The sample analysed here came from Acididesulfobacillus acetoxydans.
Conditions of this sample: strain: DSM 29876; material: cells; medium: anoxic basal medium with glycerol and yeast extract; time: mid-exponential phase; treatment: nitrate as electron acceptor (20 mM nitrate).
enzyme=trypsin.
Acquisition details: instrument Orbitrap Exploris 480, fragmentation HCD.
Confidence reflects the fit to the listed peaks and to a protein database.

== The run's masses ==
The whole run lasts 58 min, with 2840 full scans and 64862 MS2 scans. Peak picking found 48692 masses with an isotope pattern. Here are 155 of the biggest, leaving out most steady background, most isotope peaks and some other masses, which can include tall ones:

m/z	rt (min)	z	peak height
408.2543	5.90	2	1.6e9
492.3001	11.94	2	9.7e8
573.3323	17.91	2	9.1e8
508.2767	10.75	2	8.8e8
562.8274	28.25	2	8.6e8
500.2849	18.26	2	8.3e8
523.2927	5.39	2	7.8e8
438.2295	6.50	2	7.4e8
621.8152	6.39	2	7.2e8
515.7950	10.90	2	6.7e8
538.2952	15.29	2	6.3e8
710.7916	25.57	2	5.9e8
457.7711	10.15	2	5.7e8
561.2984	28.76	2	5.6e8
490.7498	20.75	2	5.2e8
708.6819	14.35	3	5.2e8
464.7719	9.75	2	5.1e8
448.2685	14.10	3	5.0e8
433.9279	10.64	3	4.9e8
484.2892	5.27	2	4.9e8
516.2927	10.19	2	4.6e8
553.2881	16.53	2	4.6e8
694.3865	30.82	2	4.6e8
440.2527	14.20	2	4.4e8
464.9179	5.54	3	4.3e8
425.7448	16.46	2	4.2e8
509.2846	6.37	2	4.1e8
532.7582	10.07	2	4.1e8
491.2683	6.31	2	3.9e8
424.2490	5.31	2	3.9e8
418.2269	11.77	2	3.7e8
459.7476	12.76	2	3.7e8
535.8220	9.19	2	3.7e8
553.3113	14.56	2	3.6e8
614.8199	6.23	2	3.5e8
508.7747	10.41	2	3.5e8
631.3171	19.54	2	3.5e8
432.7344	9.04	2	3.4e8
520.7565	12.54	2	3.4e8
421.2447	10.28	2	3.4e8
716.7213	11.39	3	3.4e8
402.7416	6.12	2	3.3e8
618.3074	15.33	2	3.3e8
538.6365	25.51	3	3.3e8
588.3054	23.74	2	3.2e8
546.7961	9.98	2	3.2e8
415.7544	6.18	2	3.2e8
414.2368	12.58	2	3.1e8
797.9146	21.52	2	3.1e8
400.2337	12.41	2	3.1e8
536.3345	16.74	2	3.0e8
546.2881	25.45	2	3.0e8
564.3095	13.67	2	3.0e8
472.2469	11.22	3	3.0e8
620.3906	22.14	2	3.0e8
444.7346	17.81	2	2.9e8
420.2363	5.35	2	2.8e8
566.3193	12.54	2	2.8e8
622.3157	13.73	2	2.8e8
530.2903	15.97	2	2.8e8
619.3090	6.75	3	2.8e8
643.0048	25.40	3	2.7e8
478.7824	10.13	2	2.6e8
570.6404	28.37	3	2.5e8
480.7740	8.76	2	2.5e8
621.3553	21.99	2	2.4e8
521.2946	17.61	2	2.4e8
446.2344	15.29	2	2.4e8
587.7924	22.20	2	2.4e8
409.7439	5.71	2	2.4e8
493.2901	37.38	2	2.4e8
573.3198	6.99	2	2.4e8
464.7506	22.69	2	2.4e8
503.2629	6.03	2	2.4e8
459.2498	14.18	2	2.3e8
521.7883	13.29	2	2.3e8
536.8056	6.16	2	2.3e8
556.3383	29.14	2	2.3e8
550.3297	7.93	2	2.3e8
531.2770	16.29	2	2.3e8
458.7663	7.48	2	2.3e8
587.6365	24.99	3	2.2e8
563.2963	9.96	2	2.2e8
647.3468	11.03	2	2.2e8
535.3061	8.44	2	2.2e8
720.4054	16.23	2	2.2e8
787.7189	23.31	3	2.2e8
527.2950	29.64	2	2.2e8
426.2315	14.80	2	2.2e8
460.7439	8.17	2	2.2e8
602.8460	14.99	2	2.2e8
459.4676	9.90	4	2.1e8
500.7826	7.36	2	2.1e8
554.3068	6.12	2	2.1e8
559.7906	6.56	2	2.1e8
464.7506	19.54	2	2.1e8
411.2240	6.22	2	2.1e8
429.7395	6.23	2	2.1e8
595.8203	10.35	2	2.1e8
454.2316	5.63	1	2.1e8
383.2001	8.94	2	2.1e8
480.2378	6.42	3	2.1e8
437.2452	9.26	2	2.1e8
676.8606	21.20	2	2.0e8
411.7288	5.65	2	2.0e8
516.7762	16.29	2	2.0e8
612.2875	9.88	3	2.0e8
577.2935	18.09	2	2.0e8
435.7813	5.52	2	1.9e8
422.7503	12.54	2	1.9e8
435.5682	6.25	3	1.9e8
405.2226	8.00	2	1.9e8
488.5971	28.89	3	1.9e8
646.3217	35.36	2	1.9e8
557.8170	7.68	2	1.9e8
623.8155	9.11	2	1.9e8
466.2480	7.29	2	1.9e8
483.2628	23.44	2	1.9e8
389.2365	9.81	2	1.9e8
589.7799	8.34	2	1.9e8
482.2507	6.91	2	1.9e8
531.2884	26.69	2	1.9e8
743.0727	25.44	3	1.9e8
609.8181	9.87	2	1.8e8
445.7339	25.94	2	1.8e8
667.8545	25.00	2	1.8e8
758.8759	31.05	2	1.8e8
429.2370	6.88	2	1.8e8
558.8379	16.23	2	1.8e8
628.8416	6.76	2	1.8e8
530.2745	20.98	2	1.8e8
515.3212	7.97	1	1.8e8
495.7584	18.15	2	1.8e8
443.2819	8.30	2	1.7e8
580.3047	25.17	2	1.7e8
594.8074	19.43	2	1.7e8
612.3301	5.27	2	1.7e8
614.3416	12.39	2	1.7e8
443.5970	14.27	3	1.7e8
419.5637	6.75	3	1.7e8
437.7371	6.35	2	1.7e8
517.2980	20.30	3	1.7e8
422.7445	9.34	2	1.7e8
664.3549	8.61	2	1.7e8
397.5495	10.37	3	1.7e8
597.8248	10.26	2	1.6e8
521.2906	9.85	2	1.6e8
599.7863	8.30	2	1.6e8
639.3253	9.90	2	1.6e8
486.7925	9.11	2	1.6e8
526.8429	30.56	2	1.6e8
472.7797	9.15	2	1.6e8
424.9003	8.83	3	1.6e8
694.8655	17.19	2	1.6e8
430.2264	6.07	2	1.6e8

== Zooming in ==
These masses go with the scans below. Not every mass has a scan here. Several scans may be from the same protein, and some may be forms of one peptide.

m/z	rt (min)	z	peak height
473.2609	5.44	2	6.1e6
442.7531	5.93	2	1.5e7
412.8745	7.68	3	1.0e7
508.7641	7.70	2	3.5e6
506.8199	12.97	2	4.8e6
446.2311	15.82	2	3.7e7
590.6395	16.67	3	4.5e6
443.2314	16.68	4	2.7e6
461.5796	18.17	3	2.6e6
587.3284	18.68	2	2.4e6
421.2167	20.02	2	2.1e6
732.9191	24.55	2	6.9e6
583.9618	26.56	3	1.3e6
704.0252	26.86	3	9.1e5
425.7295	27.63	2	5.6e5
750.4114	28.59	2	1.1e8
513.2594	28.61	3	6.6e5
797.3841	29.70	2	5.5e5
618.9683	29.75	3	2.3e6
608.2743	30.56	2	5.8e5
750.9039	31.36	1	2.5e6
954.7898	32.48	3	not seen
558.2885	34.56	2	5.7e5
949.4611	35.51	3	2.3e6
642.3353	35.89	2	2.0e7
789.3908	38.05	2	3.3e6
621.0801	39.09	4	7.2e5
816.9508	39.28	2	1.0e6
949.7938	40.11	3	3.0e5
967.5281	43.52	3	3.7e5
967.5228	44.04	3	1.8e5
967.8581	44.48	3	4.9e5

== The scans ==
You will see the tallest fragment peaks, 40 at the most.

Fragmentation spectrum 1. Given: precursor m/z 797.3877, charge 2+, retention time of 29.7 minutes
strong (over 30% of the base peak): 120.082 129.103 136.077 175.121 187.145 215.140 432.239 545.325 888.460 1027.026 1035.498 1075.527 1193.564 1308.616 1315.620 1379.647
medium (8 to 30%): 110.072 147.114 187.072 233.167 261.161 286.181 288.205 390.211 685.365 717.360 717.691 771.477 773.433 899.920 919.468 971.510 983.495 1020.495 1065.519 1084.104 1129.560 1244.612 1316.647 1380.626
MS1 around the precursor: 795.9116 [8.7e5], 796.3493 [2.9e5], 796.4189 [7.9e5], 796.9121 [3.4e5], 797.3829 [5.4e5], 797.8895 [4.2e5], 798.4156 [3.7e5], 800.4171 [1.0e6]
Peak assignments: 175.121 is y1 +R, 432.239 is y3 +AW, 545.325 is y4 +I, 773.433 is y6 +EV, 888.460 is y7 +D, 1035.498 is y8 +M[Oxidation], 1193.564 is y10 +SA, 1308.616 is y11 +D, 1379.647 is y12 +A, 215.140 is b2 +TL, 286.181 is b3 +A, 187.145 is a2
Best match: TLADSAM[Oxidation]DEVIAWR (secure, 99%)

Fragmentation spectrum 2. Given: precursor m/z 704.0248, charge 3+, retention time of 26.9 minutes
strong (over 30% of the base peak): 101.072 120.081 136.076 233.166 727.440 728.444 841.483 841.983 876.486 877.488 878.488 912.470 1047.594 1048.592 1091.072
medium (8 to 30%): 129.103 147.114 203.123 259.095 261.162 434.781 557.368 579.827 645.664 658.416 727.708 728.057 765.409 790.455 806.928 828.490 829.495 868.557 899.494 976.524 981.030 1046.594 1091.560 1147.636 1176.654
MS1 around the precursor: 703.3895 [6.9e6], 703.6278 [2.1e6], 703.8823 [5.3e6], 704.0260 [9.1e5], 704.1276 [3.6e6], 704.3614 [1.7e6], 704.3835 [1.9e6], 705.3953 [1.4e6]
Peak assignments: 912.470 is y15++, 876.486 is y7-H2O, 101.072 is imm(Q), 120.081 is imm(F)
Best match: SAQPDVFAVWDTEPHRVR (uncertain, 60%)

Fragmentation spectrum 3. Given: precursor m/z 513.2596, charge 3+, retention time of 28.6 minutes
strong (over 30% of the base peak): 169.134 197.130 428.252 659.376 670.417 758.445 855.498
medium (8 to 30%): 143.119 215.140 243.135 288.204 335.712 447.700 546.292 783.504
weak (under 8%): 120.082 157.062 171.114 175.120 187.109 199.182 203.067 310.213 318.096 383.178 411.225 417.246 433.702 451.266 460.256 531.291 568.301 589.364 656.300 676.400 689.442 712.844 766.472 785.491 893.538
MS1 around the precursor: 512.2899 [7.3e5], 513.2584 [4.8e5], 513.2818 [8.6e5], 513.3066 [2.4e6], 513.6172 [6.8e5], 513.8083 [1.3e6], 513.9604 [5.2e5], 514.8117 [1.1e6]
Peak assignments: 175.120 is y1 +R, 460.256 is y4 +GEV, 531.291 is y5 +A, 656.300 is y12++, 712.844 is y13++ +L, 199.182 is a2
Best match: ILSGLQDEIAGEVR with a calcium ion in place of two protons (+37.947 Da); the site is not settled (uncertain, 40%)

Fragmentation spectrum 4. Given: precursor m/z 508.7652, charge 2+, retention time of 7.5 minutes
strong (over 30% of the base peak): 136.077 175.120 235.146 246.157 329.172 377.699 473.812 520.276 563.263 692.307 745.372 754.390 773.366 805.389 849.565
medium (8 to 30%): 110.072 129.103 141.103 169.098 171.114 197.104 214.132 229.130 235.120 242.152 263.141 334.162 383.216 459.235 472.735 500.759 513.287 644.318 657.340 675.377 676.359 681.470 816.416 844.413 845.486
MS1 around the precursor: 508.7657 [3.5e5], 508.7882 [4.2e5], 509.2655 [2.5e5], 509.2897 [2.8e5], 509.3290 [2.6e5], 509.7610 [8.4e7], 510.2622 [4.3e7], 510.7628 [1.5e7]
Peak assignments: 175.120 is y1 +R, 246.157 is y2 +A, 383.216 is y3 +H, 520.276 is y4 +H, 657.340 is y5 +H, 329.172 is y5++, 754.390 is y6 +P, 377.699 is y6++, 459.235 is y7++ +Y, 263.141 is b2 +VY, 229.130 is y2-NH3, 235.146 is a2, 235.120 is int. PH, 110.072 is imm(H), 136.077 is imm(Y)
Best match: VYPHHHAR (secure, 99%)

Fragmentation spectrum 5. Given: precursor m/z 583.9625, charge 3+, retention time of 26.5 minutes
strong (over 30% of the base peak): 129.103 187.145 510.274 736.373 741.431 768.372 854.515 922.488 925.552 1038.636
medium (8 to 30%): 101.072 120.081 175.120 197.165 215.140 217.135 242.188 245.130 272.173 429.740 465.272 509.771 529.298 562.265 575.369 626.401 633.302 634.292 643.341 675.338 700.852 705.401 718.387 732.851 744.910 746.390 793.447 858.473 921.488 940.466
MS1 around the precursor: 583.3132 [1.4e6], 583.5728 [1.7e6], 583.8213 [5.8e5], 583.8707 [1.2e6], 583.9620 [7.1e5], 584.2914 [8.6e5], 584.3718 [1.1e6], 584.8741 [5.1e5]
Peak assignments: 175.120 is y1 +R, 465.272 is y7++, 675.338 is y11++, 732.851 is y12++ +D, 768.372 is y13++ +A, 215.140 is b2 +TL, 643.341 is y11-CH4SO++, 700.852 is y12-CH4SO++, 736.373 is y13-CH4SO++, 187.145 is a2
Best match: TLADSAM[Oxidation]DEVIAWRR (probable, 90%)
Likely interfering peptide: KLALDLQIPR (2+), giving 242.188 is b2, 272.173 is y2, 626.401 is y5, 741.431 is y6, 854.515 is y7, 925.552 is y8, 1038.636 is y9

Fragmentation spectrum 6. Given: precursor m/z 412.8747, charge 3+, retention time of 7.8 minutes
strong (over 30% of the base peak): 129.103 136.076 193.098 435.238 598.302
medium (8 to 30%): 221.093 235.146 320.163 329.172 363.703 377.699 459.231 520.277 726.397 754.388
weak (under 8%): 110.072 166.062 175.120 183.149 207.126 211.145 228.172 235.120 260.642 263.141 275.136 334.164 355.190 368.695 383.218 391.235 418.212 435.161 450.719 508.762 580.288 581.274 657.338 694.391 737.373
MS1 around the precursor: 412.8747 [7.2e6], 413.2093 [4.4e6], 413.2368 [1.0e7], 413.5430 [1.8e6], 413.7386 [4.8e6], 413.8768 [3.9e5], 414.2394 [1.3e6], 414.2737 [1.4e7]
Compared with scan 4, the neutral mass is about 220.09 Da heavier. The two peak together, so the shorter may have broken off the longer in the ion source. The peaks in common include that scan's y1, y3, y4, y5, y5++, y6, y6++ and y7++.
Peak assignments: 175.120 is y1 +R, 383.218 is y3 +HA, 520.277 is y4 +H, 260.642 is y4++, 657.338 is y5 +H, 329.172 is y5++, 754.388 is y6 +P, 377.699 is y6++, 459.231 is y7++ +Y, 508.762 is y8++ +V, 221.093 is b2 +GY, 320.163 is b3 +V, 450.719 is y7-NH3++, 193.098 is a2, 207.126 is int. PH-CO, 235.120 is int. PH, 235.146 is int. YV-CO, 263.141 is int. YV, 110.072 is imm(H), 136.076 is imm(Y)
Best match: GYVYPHHHAR (secure, 99%)

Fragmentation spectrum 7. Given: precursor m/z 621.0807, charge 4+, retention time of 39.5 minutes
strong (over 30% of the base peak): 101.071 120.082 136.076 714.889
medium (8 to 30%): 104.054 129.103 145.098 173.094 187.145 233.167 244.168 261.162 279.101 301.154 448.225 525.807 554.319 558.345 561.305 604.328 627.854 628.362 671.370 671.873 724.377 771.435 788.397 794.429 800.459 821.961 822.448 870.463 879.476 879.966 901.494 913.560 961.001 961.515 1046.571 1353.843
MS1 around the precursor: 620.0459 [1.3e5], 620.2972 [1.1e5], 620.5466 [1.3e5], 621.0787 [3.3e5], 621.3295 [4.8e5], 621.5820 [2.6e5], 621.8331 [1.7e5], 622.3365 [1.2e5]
Peak assignments: 558.345 is y5, 800.459 is y7 +EL, 913.560 is y8 +L, 525.807 is y9++ +H, 554.319 is y10++ +G, 627.854 is y11++ +F, 671.370 is y12++ +S, 714.889 is y13++ +S, 771.435 is y14++ +L, 821.961 is y15++ +T, 879.476 is y16++ +D, 961.001 is y17++ +Y, 173.094 is b2 +TA, 301.154 is b3 +Q, 448.225 is b4 +F, 561.305 is b5 +L, 724.377 is b6 +Y, 129.103 is y1-H2O, 870.463 is y16-H2O++, 145.098 is a2, 233.167 is int. FL-CO, 261.162 is int. FL, 279.101 is int. YD, 101.071 is imm(Q), 120.082 is imm(F), 136.076 is imm(Y), 671.873 is y12++ 13C
Best match: TAQFLYDTLSSFGHLELSRPAK (secure, 99%)

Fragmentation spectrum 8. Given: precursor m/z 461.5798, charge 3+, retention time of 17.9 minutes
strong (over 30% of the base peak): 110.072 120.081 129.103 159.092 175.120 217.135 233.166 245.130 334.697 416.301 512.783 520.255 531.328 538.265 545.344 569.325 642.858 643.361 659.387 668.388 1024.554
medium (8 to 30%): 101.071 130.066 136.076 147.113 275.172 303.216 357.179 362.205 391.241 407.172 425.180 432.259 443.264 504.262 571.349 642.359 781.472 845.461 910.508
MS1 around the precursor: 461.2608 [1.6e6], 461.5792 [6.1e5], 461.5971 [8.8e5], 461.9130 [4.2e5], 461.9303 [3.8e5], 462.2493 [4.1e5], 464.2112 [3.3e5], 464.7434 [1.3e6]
Peak assignments: 175.120 is y1 +R, 303.216 is y2 +K, 432.259 is y3 +E, 545.344 is y4 +L, 659.387 is y5 +N, 845.461 is y6 +W, 425.180 is b4, 538.265 is b5 +L, 642.359 is y5-NH3, 407.172 is b4-H2O, 520.255 is b5-H2O, 357.179 is int. NLE, 110.072 is imm(H), 159.092 is imm(W)
Best match: HGETLWNLEKR (secure, 99%)
Likely interfering peptide: PFINEIHDKIR (3+), giving 245.130 is b2, 416.301 is y3, 531.328 is y4, 668.388 is y5, 781.472 is y6, 1024.554 is y8

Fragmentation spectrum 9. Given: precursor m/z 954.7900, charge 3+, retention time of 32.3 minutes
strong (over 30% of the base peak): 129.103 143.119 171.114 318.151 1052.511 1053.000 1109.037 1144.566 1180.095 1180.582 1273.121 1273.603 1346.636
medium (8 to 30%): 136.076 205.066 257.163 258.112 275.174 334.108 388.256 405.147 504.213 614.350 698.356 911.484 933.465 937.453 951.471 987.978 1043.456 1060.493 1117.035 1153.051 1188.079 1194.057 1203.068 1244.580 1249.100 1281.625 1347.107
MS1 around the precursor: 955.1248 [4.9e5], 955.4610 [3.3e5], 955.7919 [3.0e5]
Peak assignments: 275.174 is y2 +QK, 388.256 is y3 +L, 987.978 is y17++, 1052.511 is y18++ +E, 1109.037 is y19++ +L, 1144.566 is y20++ +A, 1180.095 is y21++ +A, 1244.580 is y22++ +E, 1273.121 is y23++ +G, 1346.636 is y24++ +M[Oxidation], 171.114 is b2 +AV, 318.151 is b3 +M[Oxidation], 504.213 is b5 +GE, 129.103 is y1-H2O, 257.163 is y2-H2O, 937.453 is b18-H2O++, 143.119 is a2, 933.465 is precursor-CH4SO+++, 205.066 is int. M[Oxidation]G, 258.112 is int. GEA, 334.108 is int. M[Oxidation]GE, 405.147 is int. M[Oxidation]GEA, 136.076 is imm(Y)
Best match: AVM[Oxidation]GEAALEYVRPNMGGEDFSAYLQK (probable, 90%)

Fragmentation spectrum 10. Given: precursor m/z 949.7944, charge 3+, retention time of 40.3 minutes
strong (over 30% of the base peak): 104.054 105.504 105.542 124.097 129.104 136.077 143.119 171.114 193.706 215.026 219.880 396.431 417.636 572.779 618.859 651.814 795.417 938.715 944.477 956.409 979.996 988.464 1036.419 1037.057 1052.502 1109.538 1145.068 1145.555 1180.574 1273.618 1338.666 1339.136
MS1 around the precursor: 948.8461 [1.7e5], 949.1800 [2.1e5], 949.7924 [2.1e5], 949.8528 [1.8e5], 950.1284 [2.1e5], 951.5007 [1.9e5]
Peak assignments: 988.464 is y17++, 1109.538 is y19++ +LE, 1145.068 is y20++ +A, 1180.574 is y21++ +A, 1273.618 is y23++ +GE, 1339.136 is y24++ +M, 171.114 is b2 +AV, 129.104 is y1-H2O, 143.119 is a2, 104.054 is imm(M), 136.077 is imm(Y)
Best match: AVMGEAALEYVRPN[Deamidated]MGGEDFSAYLQK (outside chance, 30%); AVMGEAALEYVRPNMGGEDFSAYLQ[Deamidated]K (outside chance, 20%)
The doubt is over which residue is modified.

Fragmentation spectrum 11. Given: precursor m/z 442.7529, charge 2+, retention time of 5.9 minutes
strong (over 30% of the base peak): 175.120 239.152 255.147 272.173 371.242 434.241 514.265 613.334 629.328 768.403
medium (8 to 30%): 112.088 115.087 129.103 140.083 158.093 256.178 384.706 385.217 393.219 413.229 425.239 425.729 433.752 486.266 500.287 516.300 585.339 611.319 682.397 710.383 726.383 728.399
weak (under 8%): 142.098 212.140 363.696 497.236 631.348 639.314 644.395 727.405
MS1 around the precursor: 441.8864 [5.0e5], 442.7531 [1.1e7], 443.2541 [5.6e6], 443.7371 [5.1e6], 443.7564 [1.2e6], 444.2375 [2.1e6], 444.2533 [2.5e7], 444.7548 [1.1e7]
Peak assignments: 175.120 is y1 +R, 272.173 is y2 +P, 371.242 is y3 +V, 500.287 is y4 +E, 629.328 is y5 +E, 393.219 is y6++ +R, 256.178 is b2 +VR, 385.217 is b3 +E, 514.265 is b4 +E, 613.334 is b5 +V, 710.383 is b6 +P, 158.093 is y1-NH3, 255.147 is y2-NH3, 611.319 is y5-H2O, 768.403 is y6-NH3, 384.706 is y6-NH3++, 239.152 is b2-NH3, 497.236 is b4-NH3, 486.266 is a4, 585.339 is a5, 433.752 is precursor-H2O++, 434.241 is precursor-NH3++, 112.088 is imm(R-NH3)
Best match: VREEVPR (secure, 99%)

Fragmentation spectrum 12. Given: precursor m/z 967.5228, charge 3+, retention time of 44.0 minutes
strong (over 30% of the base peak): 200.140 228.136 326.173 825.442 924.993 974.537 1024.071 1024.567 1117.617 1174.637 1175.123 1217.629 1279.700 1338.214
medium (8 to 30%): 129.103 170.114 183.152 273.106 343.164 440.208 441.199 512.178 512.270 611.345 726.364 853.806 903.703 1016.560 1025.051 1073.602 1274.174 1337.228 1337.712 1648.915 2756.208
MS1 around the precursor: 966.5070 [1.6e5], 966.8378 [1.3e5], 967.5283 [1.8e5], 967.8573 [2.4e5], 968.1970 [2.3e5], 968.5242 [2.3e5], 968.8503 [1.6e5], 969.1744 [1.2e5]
Peak assignments: 924.993 is y19++, 974.537 is y20++ +V, 1024.071 is y21++ +V, 1073.602 is y22++ +V, 1174.637 is y24++ +DS, 1279.700 is y26++ +PL, 1337.228 is y27++ +D, 228.136 is b2 +NI, 343.164 is b3 +D, 129.103 is y1-H2O, 200.140 is a2, 326.173 is int. IDP, 441.199 is int. DPLD, 611.345 is int. PLDSVV, 1024.567 is y21++ 13C
Best match: NIDPLDSVVVTVGQFSGGVKENVIAGSAK (probable, 90%)

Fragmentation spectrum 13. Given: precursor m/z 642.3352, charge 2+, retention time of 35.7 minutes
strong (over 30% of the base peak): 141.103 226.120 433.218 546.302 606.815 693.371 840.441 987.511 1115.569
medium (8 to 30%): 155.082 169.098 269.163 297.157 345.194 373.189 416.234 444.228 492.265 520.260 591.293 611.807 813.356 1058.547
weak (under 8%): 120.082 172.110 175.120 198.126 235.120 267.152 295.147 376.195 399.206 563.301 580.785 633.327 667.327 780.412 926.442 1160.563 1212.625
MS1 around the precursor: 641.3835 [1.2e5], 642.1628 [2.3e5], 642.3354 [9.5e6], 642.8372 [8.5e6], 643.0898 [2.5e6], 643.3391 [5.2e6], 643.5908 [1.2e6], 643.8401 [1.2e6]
Peak assignments: 175.120 is y1 +R, 376.195 is y4 +GGS, 433.218 is y5 +G, 546.302 is y6 +L, 693.371 is y7 +F, 840.441 is y8 +F, 987.511 is y9 +F, 1058.547 is y10 +A, 1115.569 is y11 +G, 1212.625 is y12 +P, 606.815 is y12++, 169.098 is b2 +AP, 226.120 is b3 +G, 297.157 is b4 +A, 444.228 is b5 +F, 591.293 is b6 +F, 141.103 is a2, 198.126 is a3, 269.163 is a4, 416.234 is a5, 563.301 is a6, 633.327 is precursor-H2O++, 155.082 is int. PG, 267.152 is int. FF-CO, 295.147 is int. FF, 373.189 is int. PGAF, 520.260 is int. PGAFF, 667.327 is int. PGAFFF, 120.082 is imm(F)
Best match: APGAFFFLGGGSR (secure, 99%)

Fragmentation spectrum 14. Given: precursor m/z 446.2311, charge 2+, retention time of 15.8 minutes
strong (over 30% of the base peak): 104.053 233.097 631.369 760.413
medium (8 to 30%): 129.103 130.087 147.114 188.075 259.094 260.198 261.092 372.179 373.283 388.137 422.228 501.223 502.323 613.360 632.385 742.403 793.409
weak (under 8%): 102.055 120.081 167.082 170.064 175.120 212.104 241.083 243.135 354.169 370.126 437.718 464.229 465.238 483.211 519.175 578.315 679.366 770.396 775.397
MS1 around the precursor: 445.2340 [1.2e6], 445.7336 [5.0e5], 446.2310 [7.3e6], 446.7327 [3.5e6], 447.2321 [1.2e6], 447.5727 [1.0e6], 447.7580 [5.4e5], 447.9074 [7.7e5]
Peak assignments: 147.114 is y1 +K, 260.198 is y2 +L, 373.283 is y3 +L, 502.323 is y4 +E, 631.369 is y5 +E, 760.413 is y6 +E, 261.092 is b2 +ME, 519.175 is b4 +EE, 129.103 is y1-H2O, 130.087 is y1-NH3, 613.360 is y5-H2O, 742.403 is y6-H2O, 233.097 is a2, 437.718 is precursor-NH3++, 241.083 is int. EE-H2O, 243.135 is int. EL, 259.094 is int. EE, 354.169 is int. EEL-H2O, 370.126 is int. EEE-H2O, 372.179 is int. EEL, 388.137 is int. EEE, 501.223 is int. EEEL, 102.055 is imm(E), 104.053 is imm(M)
Best match: MEEELLK (secure, 99%)

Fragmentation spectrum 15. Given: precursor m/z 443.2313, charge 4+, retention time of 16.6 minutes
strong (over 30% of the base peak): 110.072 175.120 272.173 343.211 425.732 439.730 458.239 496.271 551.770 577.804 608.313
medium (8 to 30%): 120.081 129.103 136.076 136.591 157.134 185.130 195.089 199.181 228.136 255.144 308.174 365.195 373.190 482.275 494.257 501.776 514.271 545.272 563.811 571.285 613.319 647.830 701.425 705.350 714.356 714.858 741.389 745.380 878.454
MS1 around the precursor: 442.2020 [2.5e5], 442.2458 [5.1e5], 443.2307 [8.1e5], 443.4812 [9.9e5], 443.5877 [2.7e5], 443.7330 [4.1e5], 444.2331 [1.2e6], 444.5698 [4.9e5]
Peak assignments: 175.120 is y1 +R, 272.173 is y2 +P, 136.591 is y2++, 343.211 is y3 +A, 458.239 is y4 +D, 545.272 is y5 +S, 514.271 is b4, 571.285 is b5 +G, 741.389 is b7 +IG, 878.454 is b8 +H, 439.730 is b8++, 496.271 is b9++ +L, 577.804 is b10++ +Y, 613.319 is b11++ +A, 714.356 is b13++ +SD, 255.144 is y2-NH3, 647.830 is b12-H2O++, 705.350 is b13-H2O++, 195.089 is int. GH, 228.136 is int. GIG, 308.174 is int. IGH, 365.195 is int. GIGH, 110.072 is imm(H), 136.076 is imm(Y), 714.858 is b13++ 13C
Best match: LRDEGIGHLYASDAPR (secure, 99%)

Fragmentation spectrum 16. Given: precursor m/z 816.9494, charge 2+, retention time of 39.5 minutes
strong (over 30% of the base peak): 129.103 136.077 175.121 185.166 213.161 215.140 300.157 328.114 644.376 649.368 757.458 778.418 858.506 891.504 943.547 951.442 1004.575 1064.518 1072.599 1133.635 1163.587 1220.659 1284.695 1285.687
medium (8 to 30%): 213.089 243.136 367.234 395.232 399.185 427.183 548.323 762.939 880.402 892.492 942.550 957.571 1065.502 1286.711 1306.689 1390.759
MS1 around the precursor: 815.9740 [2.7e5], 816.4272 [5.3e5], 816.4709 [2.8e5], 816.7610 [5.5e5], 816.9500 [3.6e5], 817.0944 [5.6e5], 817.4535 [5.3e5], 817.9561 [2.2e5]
Peak assignments: 175.121 is y1 +R, 548.323 is y4 +PYL, 649.368 is y5 +T, 778.418 is y6 +E, 891.504 is y7 +I, 1004.575 is y8 +I, 1133.635 is y9 +E, 1220.659 is y10 +S, 1390.759 is y12 +GL, 243.136 is b2 +EL, 300.157 is b3 +G, 395.232 is b4-H2O, 215.140 is a2, 136.077 is imm(Y)
Best match: ELGLSEIIETPYLR (secure, 99%)
Likely interfering peptide: AKEYMEAGALVPDDVTIGIVAER (3+), giving 644.376 is y6, 757.458 is y7, 858.506 is y8, 1064.518 is b10, 1072.599 is y10, 1163.587 is b11, 1284.695 is y12

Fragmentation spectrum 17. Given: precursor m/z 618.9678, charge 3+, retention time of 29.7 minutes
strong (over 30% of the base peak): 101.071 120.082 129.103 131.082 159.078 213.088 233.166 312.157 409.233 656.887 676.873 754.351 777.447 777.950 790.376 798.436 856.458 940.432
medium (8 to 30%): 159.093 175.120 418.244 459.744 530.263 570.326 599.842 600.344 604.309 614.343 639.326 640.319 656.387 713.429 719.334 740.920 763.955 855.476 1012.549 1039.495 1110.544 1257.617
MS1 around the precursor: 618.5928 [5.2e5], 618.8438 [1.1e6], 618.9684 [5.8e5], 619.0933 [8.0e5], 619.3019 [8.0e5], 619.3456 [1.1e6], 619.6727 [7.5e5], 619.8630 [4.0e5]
Peak assignments: 175.120 is y1 +R, 409.233 is y3 +PH, 639.326 is y5 +TE, 754.351 is y6 +D, 940.432 is y7 +W, 1039.495 is y8 +V, 1110.544 is y9 +A, 1257.617 is y10 +F, 159.078 is b2 +SA, 131.082 is a2, 312.157 is int. PDV, 530.263 is int. PDVFA, 101.071 is imm(Q), 120.082 is imm(F), 159.093 is imm(W)
Best match: SAQPDVFAVWDTEPHR (secure, 99%)
Likely interfering peptide: RYDVQRVPALILEKADADSGVR (4+), giving 418.244 is y4, 604.309 is y6, 719.334 is y7, 790.376 is y8

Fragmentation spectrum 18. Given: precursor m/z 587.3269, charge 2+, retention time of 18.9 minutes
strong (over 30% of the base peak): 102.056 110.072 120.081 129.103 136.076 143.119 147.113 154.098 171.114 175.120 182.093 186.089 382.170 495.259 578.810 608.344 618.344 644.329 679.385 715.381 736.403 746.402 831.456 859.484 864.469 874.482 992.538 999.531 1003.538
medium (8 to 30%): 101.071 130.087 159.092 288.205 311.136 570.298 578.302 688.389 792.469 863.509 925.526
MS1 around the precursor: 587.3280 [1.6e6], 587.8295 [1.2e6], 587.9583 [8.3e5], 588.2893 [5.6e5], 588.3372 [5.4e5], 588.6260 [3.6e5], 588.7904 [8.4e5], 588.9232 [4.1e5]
Peak assignments: 147.113 is y1 +K, 688.389 is y6, 874.482 is y8 +SV, 1003.538 is y9 +E, 171.114 is b2 +AV, 129.103 is y1-H2O, 130.087 is y1-NH3, 143.119 is a2, 578.810 is precursor-NH3++, 102.056 is imm(E)
Best match: AVESVEVDVVK (probable, 90%)
Likely interfering peptide: GGAEIQAQMLR (2+), giving 175.120 is y1, 186.089 is b3, 288.205 is y2, 618.344 is y5, 746.402 is y6, 859.484 is y7

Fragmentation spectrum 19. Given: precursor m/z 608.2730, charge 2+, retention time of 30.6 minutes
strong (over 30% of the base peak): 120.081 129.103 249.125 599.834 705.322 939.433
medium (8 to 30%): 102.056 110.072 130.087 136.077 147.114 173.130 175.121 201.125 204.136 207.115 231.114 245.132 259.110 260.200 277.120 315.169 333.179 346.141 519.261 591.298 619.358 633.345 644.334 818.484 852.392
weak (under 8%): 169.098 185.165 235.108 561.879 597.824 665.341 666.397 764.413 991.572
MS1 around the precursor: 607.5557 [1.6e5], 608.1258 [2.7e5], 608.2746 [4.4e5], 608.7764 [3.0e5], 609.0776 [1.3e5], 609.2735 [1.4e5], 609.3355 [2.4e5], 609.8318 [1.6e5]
Peak assignments: 147.114 is y1 +K, 204.136 is y2 +G, 333.179 is y3 +E, 519.261 is y4 +W, 705.322 is y6 +GE, 852.392 is y7 +F, 939.433 is y8 +S, 277.120 is b2 +EF, 129.103 is y1-H2O, 130.087 is y1-NH3, 315.169 is y3-H2O, 259.110 is b2-H2O, 346.141 is b3-H2O, 102.056 is a1, 249.125 is a2, 207.115 is int. FS-CO, 235.108 is int. FS, 120.081 is imm(F)
Best match: EFSFGEWEGK (secure, 99%)

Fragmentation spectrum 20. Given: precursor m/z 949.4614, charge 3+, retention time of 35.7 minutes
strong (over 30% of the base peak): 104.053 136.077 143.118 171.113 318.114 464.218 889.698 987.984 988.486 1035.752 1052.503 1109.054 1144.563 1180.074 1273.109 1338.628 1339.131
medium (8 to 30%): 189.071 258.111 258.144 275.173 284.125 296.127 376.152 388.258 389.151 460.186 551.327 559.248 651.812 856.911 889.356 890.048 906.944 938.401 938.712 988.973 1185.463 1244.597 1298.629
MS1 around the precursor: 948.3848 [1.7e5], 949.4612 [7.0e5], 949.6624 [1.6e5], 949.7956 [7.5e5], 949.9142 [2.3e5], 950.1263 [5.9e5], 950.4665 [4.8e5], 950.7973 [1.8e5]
Against scan 9, this peptide measures about 15.99 Da lighter. The peaks in common include scan 9's y3, y17++, y18++, y19++, y20++, y21++, y22++ and y23++. Shifted by that mass, divided by the ion's charge: that scan's y24++ to 1338.628.
Peak assignments: 275.173 is y2 +QK, 388.258 is y3 +L, 551.327 is y4 +Y, 856.911 is y15++, 987.984 is y17++ +YV, 1052.503 is y18++ +E, 1109.054 is y19++ +L, 1144.563 is y20++ +A, 1180.074 is y21++ +A, 1244.597 is y22++ +E, 1273.109 is y23++ +G, 1338.628 is y24++ +M, 171.113 is b2 +AV, 559.248 is b6, 258.144 is y2-NH3, 143.118 is a2, 189.071 is int. MG, 258.111 is int. GEA, 318.114 is int. MGE, 389.151 is int. MGEA, 104.053 is imm(M), 136.077 is imm(Y), 1339.131 is y24++ 13C
Best match: AVMGEAALEYVRPNMGGEDFSAYLQK (probable, 90%)

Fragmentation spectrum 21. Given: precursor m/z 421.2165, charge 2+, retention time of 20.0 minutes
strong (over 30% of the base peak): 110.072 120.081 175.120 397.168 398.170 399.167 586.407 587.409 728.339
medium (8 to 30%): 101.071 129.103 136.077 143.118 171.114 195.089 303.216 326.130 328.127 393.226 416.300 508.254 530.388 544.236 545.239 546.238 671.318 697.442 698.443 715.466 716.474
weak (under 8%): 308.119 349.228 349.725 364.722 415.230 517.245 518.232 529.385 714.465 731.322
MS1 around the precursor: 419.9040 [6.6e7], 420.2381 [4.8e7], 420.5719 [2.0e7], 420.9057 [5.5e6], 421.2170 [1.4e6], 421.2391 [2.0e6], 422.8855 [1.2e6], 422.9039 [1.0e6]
Peak assignments: 175.120 is y1 +R, 393.226 is y3 +FA, 508.254 is y4 +D, 671.318 is y5 +Y, 728.339 is y6 +G, 171.114 is b2 +LG, 143.118 is a2, 120.081 is imm(F), 136.077 is imm(Y)
Best match: LGYDFAR (secure, 99%)
Likely interfering peptide: HGMAFQGLLKR (3+), giving 195.089 is b2, 303.216 is y2, 326.130 is b3, 397.168 is b4, 416.300 is y3, 529.385 is y4, 544.236 is b5, 586.407 is y5, 714.465 is y6

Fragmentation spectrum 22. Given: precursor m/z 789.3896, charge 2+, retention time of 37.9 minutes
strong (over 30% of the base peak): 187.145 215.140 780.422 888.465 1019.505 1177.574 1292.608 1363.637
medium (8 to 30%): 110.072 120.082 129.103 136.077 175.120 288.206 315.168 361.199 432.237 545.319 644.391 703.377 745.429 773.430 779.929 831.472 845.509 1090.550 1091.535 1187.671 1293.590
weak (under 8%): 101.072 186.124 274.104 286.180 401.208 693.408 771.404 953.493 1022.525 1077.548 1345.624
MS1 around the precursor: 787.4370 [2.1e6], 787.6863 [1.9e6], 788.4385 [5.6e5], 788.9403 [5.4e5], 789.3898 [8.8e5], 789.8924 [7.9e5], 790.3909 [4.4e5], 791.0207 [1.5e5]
Compared with scan 1, this peptide measures about 16.00 Da lighter. Shared peaks include that scan's b2, b3, y1, y3, y4, y6 and y7. Moved by the same mass: scan 1's y8 to 1019.505, y10 to 1177.574, y11 to 1292.608, y12 to 1363.637.
Peak assignments: 175.120 is y1 +R, 361.199 is y2 +W, 432.237 is y3 +A, 545.319 is y4 +I, 644.391 is y5 +V, 773.430 is y6 +E, 888.465 is y7 +D, 1019.505 is y8 +M, 1090.550 is y9 +A, 1177.574 is y10 +S, 1292.608 is y11 +D, 1363.637 is y12 +A, 215.140 is b2 +TL, 286.180 is b3 +A, 401.208 is b4 +D, 1345.624 is y12-H2O, 187.145 is a2, 274.104 is int. ADS
Best match: TLADSAMDEVIAWR (secure, 99%)

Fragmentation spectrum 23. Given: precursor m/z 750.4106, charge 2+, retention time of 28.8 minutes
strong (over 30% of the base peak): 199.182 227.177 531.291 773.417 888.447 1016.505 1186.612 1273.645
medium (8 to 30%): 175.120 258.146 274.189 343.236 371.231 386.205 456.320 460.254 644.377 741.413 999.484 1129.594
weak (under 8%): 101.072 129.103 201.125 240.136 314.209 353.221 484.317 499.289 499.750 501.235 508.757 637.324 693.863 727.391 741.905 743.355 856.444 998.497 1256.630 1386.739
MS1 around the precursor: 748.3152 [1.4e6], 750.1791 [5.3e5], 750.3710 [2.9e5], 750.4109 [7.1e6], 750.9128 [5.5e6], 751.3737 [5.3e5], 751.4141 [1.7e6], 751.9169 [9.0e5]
Peak assignments: 175.120 is y1 +R, 274.189 is y2 +V, 460.254 is y4 +GE, 531.291 is y5 +A, 644.377 is y6 +I, 773.417 is y7 +E, 888.447 is y8 +D, 1016.505 is y9 +Q, 508.757 is y9++, 1129.594 is y10 +L, 1186.612 is y11 +G, 1273.645 is y12 +S, 637.324 is y12++, 1386.739 is y13 +L, 693.863 is y13++, 227.177 is b2 +IL, 314.209 is b3 +S, 371.231 is b4 +G, 484.317 is b5 +L, 856.444 is b8 +QDE, 386.205 is y3-NH3, 998.497 is y9-H2O, 999.484 is y9-NH3, 499.750 is y9-H2O++, 353.221 is b4-H2O, 199.182 is a2, 343.236 is a4, 456.320 is a5, 201.125 is int. LS, 240.136 is int. LSG-H2O, 258.146 is int. LSG, 101.072 is imm(Q)
Best match: ILSGLQDEIAGEVR (secure, 99%)

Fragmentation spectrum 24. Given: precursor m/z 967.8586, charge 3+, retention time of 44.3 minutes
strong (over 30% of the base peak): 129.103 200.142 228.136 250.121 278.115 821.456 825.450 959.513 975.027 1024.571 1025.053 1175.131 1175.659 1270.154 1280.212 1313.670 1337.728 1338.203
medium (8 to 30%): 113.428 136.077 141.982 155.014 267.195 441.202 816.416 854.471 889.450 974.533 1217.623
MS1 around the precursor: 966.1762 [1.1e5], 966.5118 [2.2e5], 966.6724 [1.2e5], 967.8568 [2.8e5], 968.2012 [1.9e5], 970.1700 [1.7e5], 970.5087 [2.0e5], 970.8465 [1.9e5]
Peak assignments: 889.450 is y9, 825.450 is y17++, 975.027 is y20++ +VTV, 1024.571 is y21++ +V, 1175.131 is y24++ +DSV, 1280.212 is y26++ +PL, 1337.728 is y27++ +D, 228.136 is b2 +NI, 129.103 is y1-H2O, 816.416 is y17-H2O++, 200.142 is a2, 441.202 is int. DPLD
Best match: NIDPLDSVVVTVGQFSGGVKEN[Deamidated]VIAGSAK (outside chance, 35%); NIDPLDSVVVTVGQ[Deamidated]FSGGVKENVIAGSAK (outside chance, 15%)
The doubt is over which residue is modified.

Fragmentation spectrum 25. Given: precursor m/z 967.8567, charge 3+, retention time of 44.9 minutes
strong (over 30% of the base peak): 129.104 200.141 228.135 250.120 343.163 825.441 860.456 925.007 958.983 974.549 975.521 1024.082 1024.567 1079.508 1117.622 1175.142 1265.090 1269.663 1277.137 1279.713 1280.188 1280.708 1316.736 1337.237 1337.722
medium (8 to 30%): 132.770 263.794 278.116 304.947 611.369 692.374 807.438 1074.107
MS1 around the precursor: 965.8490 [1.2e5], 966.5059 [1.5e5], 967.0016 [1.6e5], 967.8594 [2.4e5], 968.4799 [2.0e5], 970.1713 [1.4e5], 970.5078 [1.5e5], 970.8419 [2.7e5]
Peak assignments: 1316.736 is y14, 825.441 is y17++ +GQ[Deamidated]F, 1024.567 is y21++, 1074.107 is y22++ +V, 1117.622 is y23++ +S, 1175.142 is y24++ +D, 1337.722 is y27++ +DPL, 228.135 is b2 +NI, 343.163 is b3 +D, 129.104 is y1-H2O, 200.141 is a2
Best match: NIDPLDSVVVTVGQ[Deamidated]FSGGVKENVIAGSAK (uncertain, 45%); NIDPLDSVVVTVGQFSGGVKENVIAGSAK picked at isotope +1 (outside chance, 30%); NIDPLDSVVVTVGQFSGGVKEN[Deamidated]VIAGSAK (outside chance, 5%)

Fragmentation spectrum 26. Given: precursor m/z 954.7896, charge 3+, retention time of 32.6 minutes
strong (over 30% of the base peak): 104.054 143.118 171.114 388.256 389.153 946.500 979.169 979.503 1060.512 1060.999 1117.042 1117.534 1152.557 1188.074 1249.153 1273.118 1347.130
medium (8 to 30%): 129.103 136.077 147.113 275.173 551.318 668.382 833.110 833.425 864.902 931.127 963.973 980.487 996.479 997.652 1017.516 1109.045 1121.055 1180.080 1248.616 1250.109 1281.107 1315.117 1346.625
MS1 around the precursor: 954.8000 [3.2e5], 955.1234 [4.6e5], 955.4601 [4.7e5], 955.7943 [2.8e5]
The same precursor as scan 9 and at about the same time. A modification may sit on another residue here, which would move the fragments between the two sites. The peaks in common include that scan's b2, y2, y3 and y24++.
Peak assignments: 147.113 is y1 +K, 275.173 is y2 +Q, 388.256 is y3 +L, 551.318 is y4 +Y, 864.902 is y15++, 1117.042 is y19++, 1152.557 is y20++ +A, 1188.074 is y21++ +A, 1281.107 is y23++ +GE, 1346.625 is y24++ +M, 171.114 is b2 +AV, 129.103 is y1-H2O, 143.118 is a2, 389.153 is int. MGEA, 104.054 is imm(M), 136.077 is imm(Y), 1117.534 is y19++ 13C, 1347.130 is y24++ 13C
Best match: AVMGEAALEYVRPNM[Oxidation]GGEDFSAYLQK (probable, 90%)

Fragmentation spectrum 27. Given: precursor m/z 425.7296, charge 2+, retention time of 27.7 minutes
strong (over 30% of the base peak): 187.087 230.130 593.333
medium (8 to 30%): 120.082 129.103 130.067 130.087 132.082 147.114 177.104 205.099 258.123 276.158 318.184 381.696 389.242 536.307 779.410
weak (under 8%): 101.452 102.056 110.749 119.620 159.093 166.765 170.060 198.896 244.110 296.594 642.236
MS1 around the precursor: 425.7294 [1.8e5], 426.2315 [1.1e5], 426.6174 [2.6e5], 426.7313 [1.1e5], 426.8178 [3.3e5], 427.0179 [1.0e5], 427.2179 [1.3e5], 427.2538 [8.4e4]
Peak assignments: 147.114 is y1 +K, 276.158 is y2 +E, 389.242 is y3 +L, 536.307 is y4 +F, 593.333 is y5 +G, 779.410 is y6 +W, 258.123 is b2 +AW, 129.103 is y1-H2O, 130.087 is y1-NH3, 381.696 is y6-NH3++, 230.130 is a2, 177.104 is int. GF-CO, 205.099 is int. GF, 244.110 is int. WG, 318.184 is int. GFL, 102.056 is imm(E), 120.082 is imm(F), 159.093 is imm(W)
Best match: AWGFLEK (secure, 99%)

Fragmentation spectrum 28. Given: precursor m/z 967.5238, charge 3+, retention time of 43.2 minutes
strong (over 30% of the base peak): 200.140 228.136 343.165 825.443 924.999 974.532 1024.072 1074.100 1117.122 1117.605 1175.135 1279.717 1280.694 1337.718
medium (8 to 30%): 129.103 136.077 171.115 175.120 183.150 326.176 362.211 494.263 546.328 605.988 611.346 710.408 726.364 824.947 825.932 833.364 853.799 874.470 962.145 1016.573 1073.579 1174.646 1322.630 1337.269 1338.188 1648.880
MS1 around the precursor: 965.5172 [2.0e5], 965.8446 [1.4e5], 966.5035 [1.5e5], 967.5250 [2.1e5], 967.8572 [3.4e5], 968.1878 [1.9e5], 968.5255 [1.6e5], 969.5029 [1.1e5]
The same precursor as scan 12. The peaks in common include that scan's b2, b3, y19++, y20++, y21++, y24++ and y26++.
Peak assignments: 362.211 is y4, 546.328 is y6 +IA, 1016.573 is y10, 1648.880 is y17, 824.947 is y17++, 874.470 is y18++ +V, 924.999 is y19++ +T, 974.532 is y20++ +V, 1024.072 is y21++ +V, 1117.122 is y23++ +SV, 1174.646 is y24++ +D, 1279.717 is y26++ +PL, 228.136 is b2 +NI, 343.165 is b3 +D, 129.103 is y1-H2O, 200.140 is a2, 326.176 is int. IDP, 611.346 is int. PLDSVV, 825.443 is y17++ 13C
Best match: NIDPLDSVVVTVGQFSGGVKENVIAGSAK (probable, 90%)

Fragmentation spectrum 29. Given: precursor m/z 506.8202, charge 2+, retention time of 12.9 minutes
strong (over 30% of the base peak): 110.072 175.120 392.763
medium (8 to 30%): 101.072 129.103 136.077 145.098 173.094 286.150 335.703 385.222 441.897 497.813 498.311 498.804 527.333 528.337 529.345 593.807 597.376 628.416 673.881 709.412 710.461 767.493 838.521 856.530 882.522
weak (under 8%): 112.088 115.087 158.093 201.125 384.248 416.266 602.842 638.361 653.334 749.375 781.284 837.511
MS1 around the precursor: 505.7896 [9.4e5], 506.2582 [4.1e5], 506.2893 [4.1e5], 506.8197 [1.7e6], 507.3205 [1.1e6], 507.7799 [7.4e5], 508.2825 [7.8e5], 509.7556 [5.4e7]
Peak assignments: 175.120 is y1 +R, 416.266 is y3 +LQ, 529.345 is y4 +L, 628.416 is y5 +V, 392.763 is y6++ +R, 385.222 is b3 +LDR, 597.376 is b5 +VL, 710.461 is b6 +L, 838.521 is b7 +Q, 158.093 is y1-NH3, 286.150 is y2-NH3, 767.493 is y6-NH3, 384.248 is y6-NH3++, 882.522 is y7-NH3, 201.125 is a2, 497.813 is precursor-H2O++, 498.311 is precursor-NH3++, 101.072 is imm(Q), 112.088 is imm(R-NH3)
Best match: LDRVLLQR (secure, 99%)

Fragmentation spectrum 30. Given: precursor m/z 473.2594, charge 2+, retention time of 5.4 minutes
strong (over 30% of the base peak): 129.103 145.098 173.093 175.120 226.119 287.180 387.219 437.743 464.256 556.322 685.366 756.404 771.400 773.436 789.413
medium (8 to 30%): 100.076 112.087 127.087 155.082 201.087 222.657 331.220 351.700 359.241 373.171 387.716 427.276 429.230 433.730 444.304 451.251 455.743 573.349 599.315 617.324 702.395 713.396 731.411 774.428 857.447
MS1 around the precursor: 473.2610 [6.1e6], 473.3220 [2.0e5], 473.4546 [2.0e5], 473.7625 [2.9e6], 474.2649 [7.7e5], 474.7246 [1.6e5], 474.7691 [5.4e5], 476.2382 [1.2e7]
Peak assignments: 175.120 is y1 +R, 331.220 is y2 +R, 444.304 is y3 +I, 573.349 is y4 +E, 287.180 is y4++, 702.395 is y5 +E, 351.700 is y5++, 773.436 is y6 +A, 387.219 is y6++, 437.743 is y7++ +T, 173.093 is b2 +AT, 373.171 is b4 +AE, 771.400 is b7 +EIR, 427.276 is y3-NH3, 556.322 is y4-NH3, 685.366 is y5-NH3, 756.404 is y6-NH3, 857.447 is y7-NH3, 429.230 is y7-NH3++, 155.082 is b2-H2O, 226.119 is b3-H2O, 145.098 is a2, 464.256 is precursor-H2O++, 201.087 is int. AE, 112.087 is imm(R-NH3)
Best match: ATAEEIRR (secure, 99%)

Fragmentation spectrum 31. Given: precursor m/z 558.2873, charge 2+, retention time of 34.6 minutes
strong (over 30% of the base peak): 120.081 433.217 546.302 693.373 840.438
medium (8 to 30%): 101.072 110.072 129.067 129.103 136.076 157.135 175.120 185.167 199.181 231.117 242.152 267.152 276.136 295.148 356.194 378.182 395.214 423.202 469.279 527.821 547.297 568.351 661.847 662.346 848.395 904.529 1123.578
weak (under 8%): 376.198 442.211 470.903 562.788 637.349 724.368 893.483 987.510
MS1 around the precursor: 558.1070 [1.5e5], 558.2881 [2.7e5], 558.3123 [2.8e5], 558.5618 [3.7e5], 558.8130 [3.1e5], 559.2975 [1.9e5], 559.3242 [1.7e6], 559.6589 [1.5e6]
Compared with scan 13, the neutral mass is about 168.10 Da lighter. Shared peaks include scan 13's y1, y4, y5, y6, y7, y8 and y9. Shifted by that mass: scan 13's b5 to 276.136 (b3 here), b6 to 423.202 (b4 here).
Peak assignments: 175.120 is y1 +R, 376.198 is y4 +GGS, 433.217 is y5 +G, 546.302 is y6 +L, 693.373 is y7 +F, 840.438 is y8 +F, 987.510 is y9 +F, 129.067 is b2 +GA, 276.136 is b3 +F, 423.202 is b4 +F, 101.072 is a2, 267.152 is int. FF-CO, 295.148 is int. FF, 120.081 is imm(F)
Best match: GAFFFLGGGSR (secure, 99%)

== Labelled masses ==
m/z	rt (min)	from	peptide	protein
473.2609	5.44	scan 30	ATAEEIRR	Histidine phosphatase superfamily (A0A8S0VWV4)
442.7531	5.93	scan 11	VREEVPR	N-acyl-L-amino acid amidohydrolase (A0A8S0X6S2)
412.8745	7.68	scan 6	GYVYPHHHAR	N-acyl-L-amino acid amidohydrolase (A0A8S0X6S2)
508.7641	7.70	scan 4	VYPHHHAR	N-acyl-L-amino acid amidohydrolase (A0A8S0X6S2)
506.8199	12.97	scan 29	LDRVLLQR	MazG-like family (A0A8S0XUV9)
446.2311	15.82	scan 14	MEEELLK	N-acyl-L-amino acid amidohydrolase (A0A8S0X6S2)
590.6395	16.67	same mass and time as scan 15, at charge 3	LRDEGIGHLYASDAPR	Histidine phosphatase superfamily (A0A8S0VWV4)
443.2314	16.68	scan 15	LRDEGIGHLYASDAPR	Histidine phosphatase superfamily (A0A8S0VWV4)
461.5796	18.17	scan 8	HGETLWNLEKR	Histidine phosphatase superfamily (A0A8S0VWV4)
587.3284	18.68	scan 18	AVESVEVDVVK	MazG-like family (A0A8S0XUV9)
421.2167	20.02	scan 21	LGYDFAR	MazG-like family (A0A8S0XUV9)
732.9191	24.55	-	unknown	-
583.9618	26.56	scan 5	TLADSAM[Oxidation]DEVIAWRR	N-acyl-L-amino acid amidohydrolase (A0A8S0X6S2)
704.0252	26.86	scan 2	SAQPDVFAVWDTEPHRVR (uncertain)	Histidine phosphatase superfamily (A0A8S0VWV4), if the peptide is right
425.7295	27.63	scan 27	AWGFLEK	Histidine phosphatase superfamily (A0A8S0VWV4)
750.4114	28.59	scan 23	ILSGLQDEIAGEVR	N-acyl-L-amino acid amidohydrolase (A0A8S0X6S2)
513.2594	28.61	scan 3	ILSGLQDEIAGEVR + a calcium ion in place of two protons (+37.947 Da) (site open) (only a guess)	N-acyl-L-amino acid amidohydrolase (A0A8S0X6S2), if the peptide is right
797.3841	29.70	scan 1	TLADSAM[Oxidation]DEVIAWR	N-acyl-L-amino acid amidohydrolase (A0A8S0X6S2)
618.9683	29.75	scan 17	SAQPDVFAVWDTEPHR	Histidine phosphatase superfamily (A0A8S0VWV4)
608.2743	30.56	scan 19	EFSFGEWEGK	Histidine phosphatase superfamily (A0A8S0VWV4)
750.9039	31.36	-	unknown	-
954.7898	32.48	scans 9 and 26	AVM[Oxidation]GEAALEYVRPNMGGEDFSAYLQK	N-acyl-L-amino acid amidohydrolase (A0A8S0X6S2)
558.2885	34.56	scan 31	GAFFFLGGGSR	N-acyl-L-amino acid amidohydrolase (A0A8S0X6S2)
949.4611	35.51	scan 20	AVMGEAALEYVRPNMGGEDFSAYLQK	N-acyl-L-amino acid amidohydrolase (A0A8S0X6S2)
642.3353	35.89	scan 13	APGAFFFLGGGSR	N-acyl-L-amino acid amidohydrolase (A0A8S0X6S2)
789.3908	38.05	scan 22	TLADSAMDEVIAWR	N-acyl-L-amino acid amidohydrolase (A0A8S0X6S2)
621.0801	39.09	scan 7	TAQFLYDTLSSFGHLELSRPAK	N-acyl-L-amino acid amidohydrolase (A0A8S0X6S2)
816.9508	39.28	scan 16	ELGLSEIIETPYLR	Histidine phosphatase superfamily (A0A8S0VWV4)
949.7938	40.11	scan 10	AVMGEAALEYVRPN[Deamidated]MGGEDFSAYLQK (only a guess)	N-acyl-L-amino acid amidohydrolase (A0A8S0X6S2), if the peptide is right
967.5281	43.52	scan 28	NIDPLDSVVVTVGQFSGGVKENVIAGSAK	N-acyl-L-amino acid amidohydrolase (A0A8S0X6S2)
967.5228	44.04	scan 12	NIDPLDSVVVTVGQFSGGVKENVIAGSAK	N-acyl-L-amino acid amidohydrolase (A0A8S0X6S2)
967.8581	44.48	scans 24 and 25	NIDPLDSVVVTVGQ[Deamidated]FSGGVKENVIAGSAK (only a guess)	N-acyl-L-amino acid amidohydrolase (A0A8S0X6S2), if the peptide is right

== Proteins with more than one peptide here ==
- Scans 1, 4, 5, 6, 7, 9, 11, 12, 13, 14, 20, 22, 23, 26, 28 and 31: 12 peptides of N-acyl-L-amino acid amidohydrolase (DEACI_0801, A0A8S0X6S2). These scans cover residues 51-72, 87-108, 169-182, 278-306, 318-324, 368-406 and 409-418 of its 445 residues. Scans 3, 10, 24 and 25 may belong here too.
- Scans 8, 15, 16, 17, 19, 27 and 30: 7 peptides of Histidine phosphatase superfamily (DEACI_1927, A0A8S0VWV4). These scans cover residues 45-55, 79-94, 97-128, 135-150 and 166-172 of its 240 residues. Scan 2 may belong here too.
- Scans 18, 21 and 29: 3 peptides of MazG-like family (DEACI_0415, A0A8S0XUV9). These scans cover residues 2-12 and 61-75 of its 105 residues.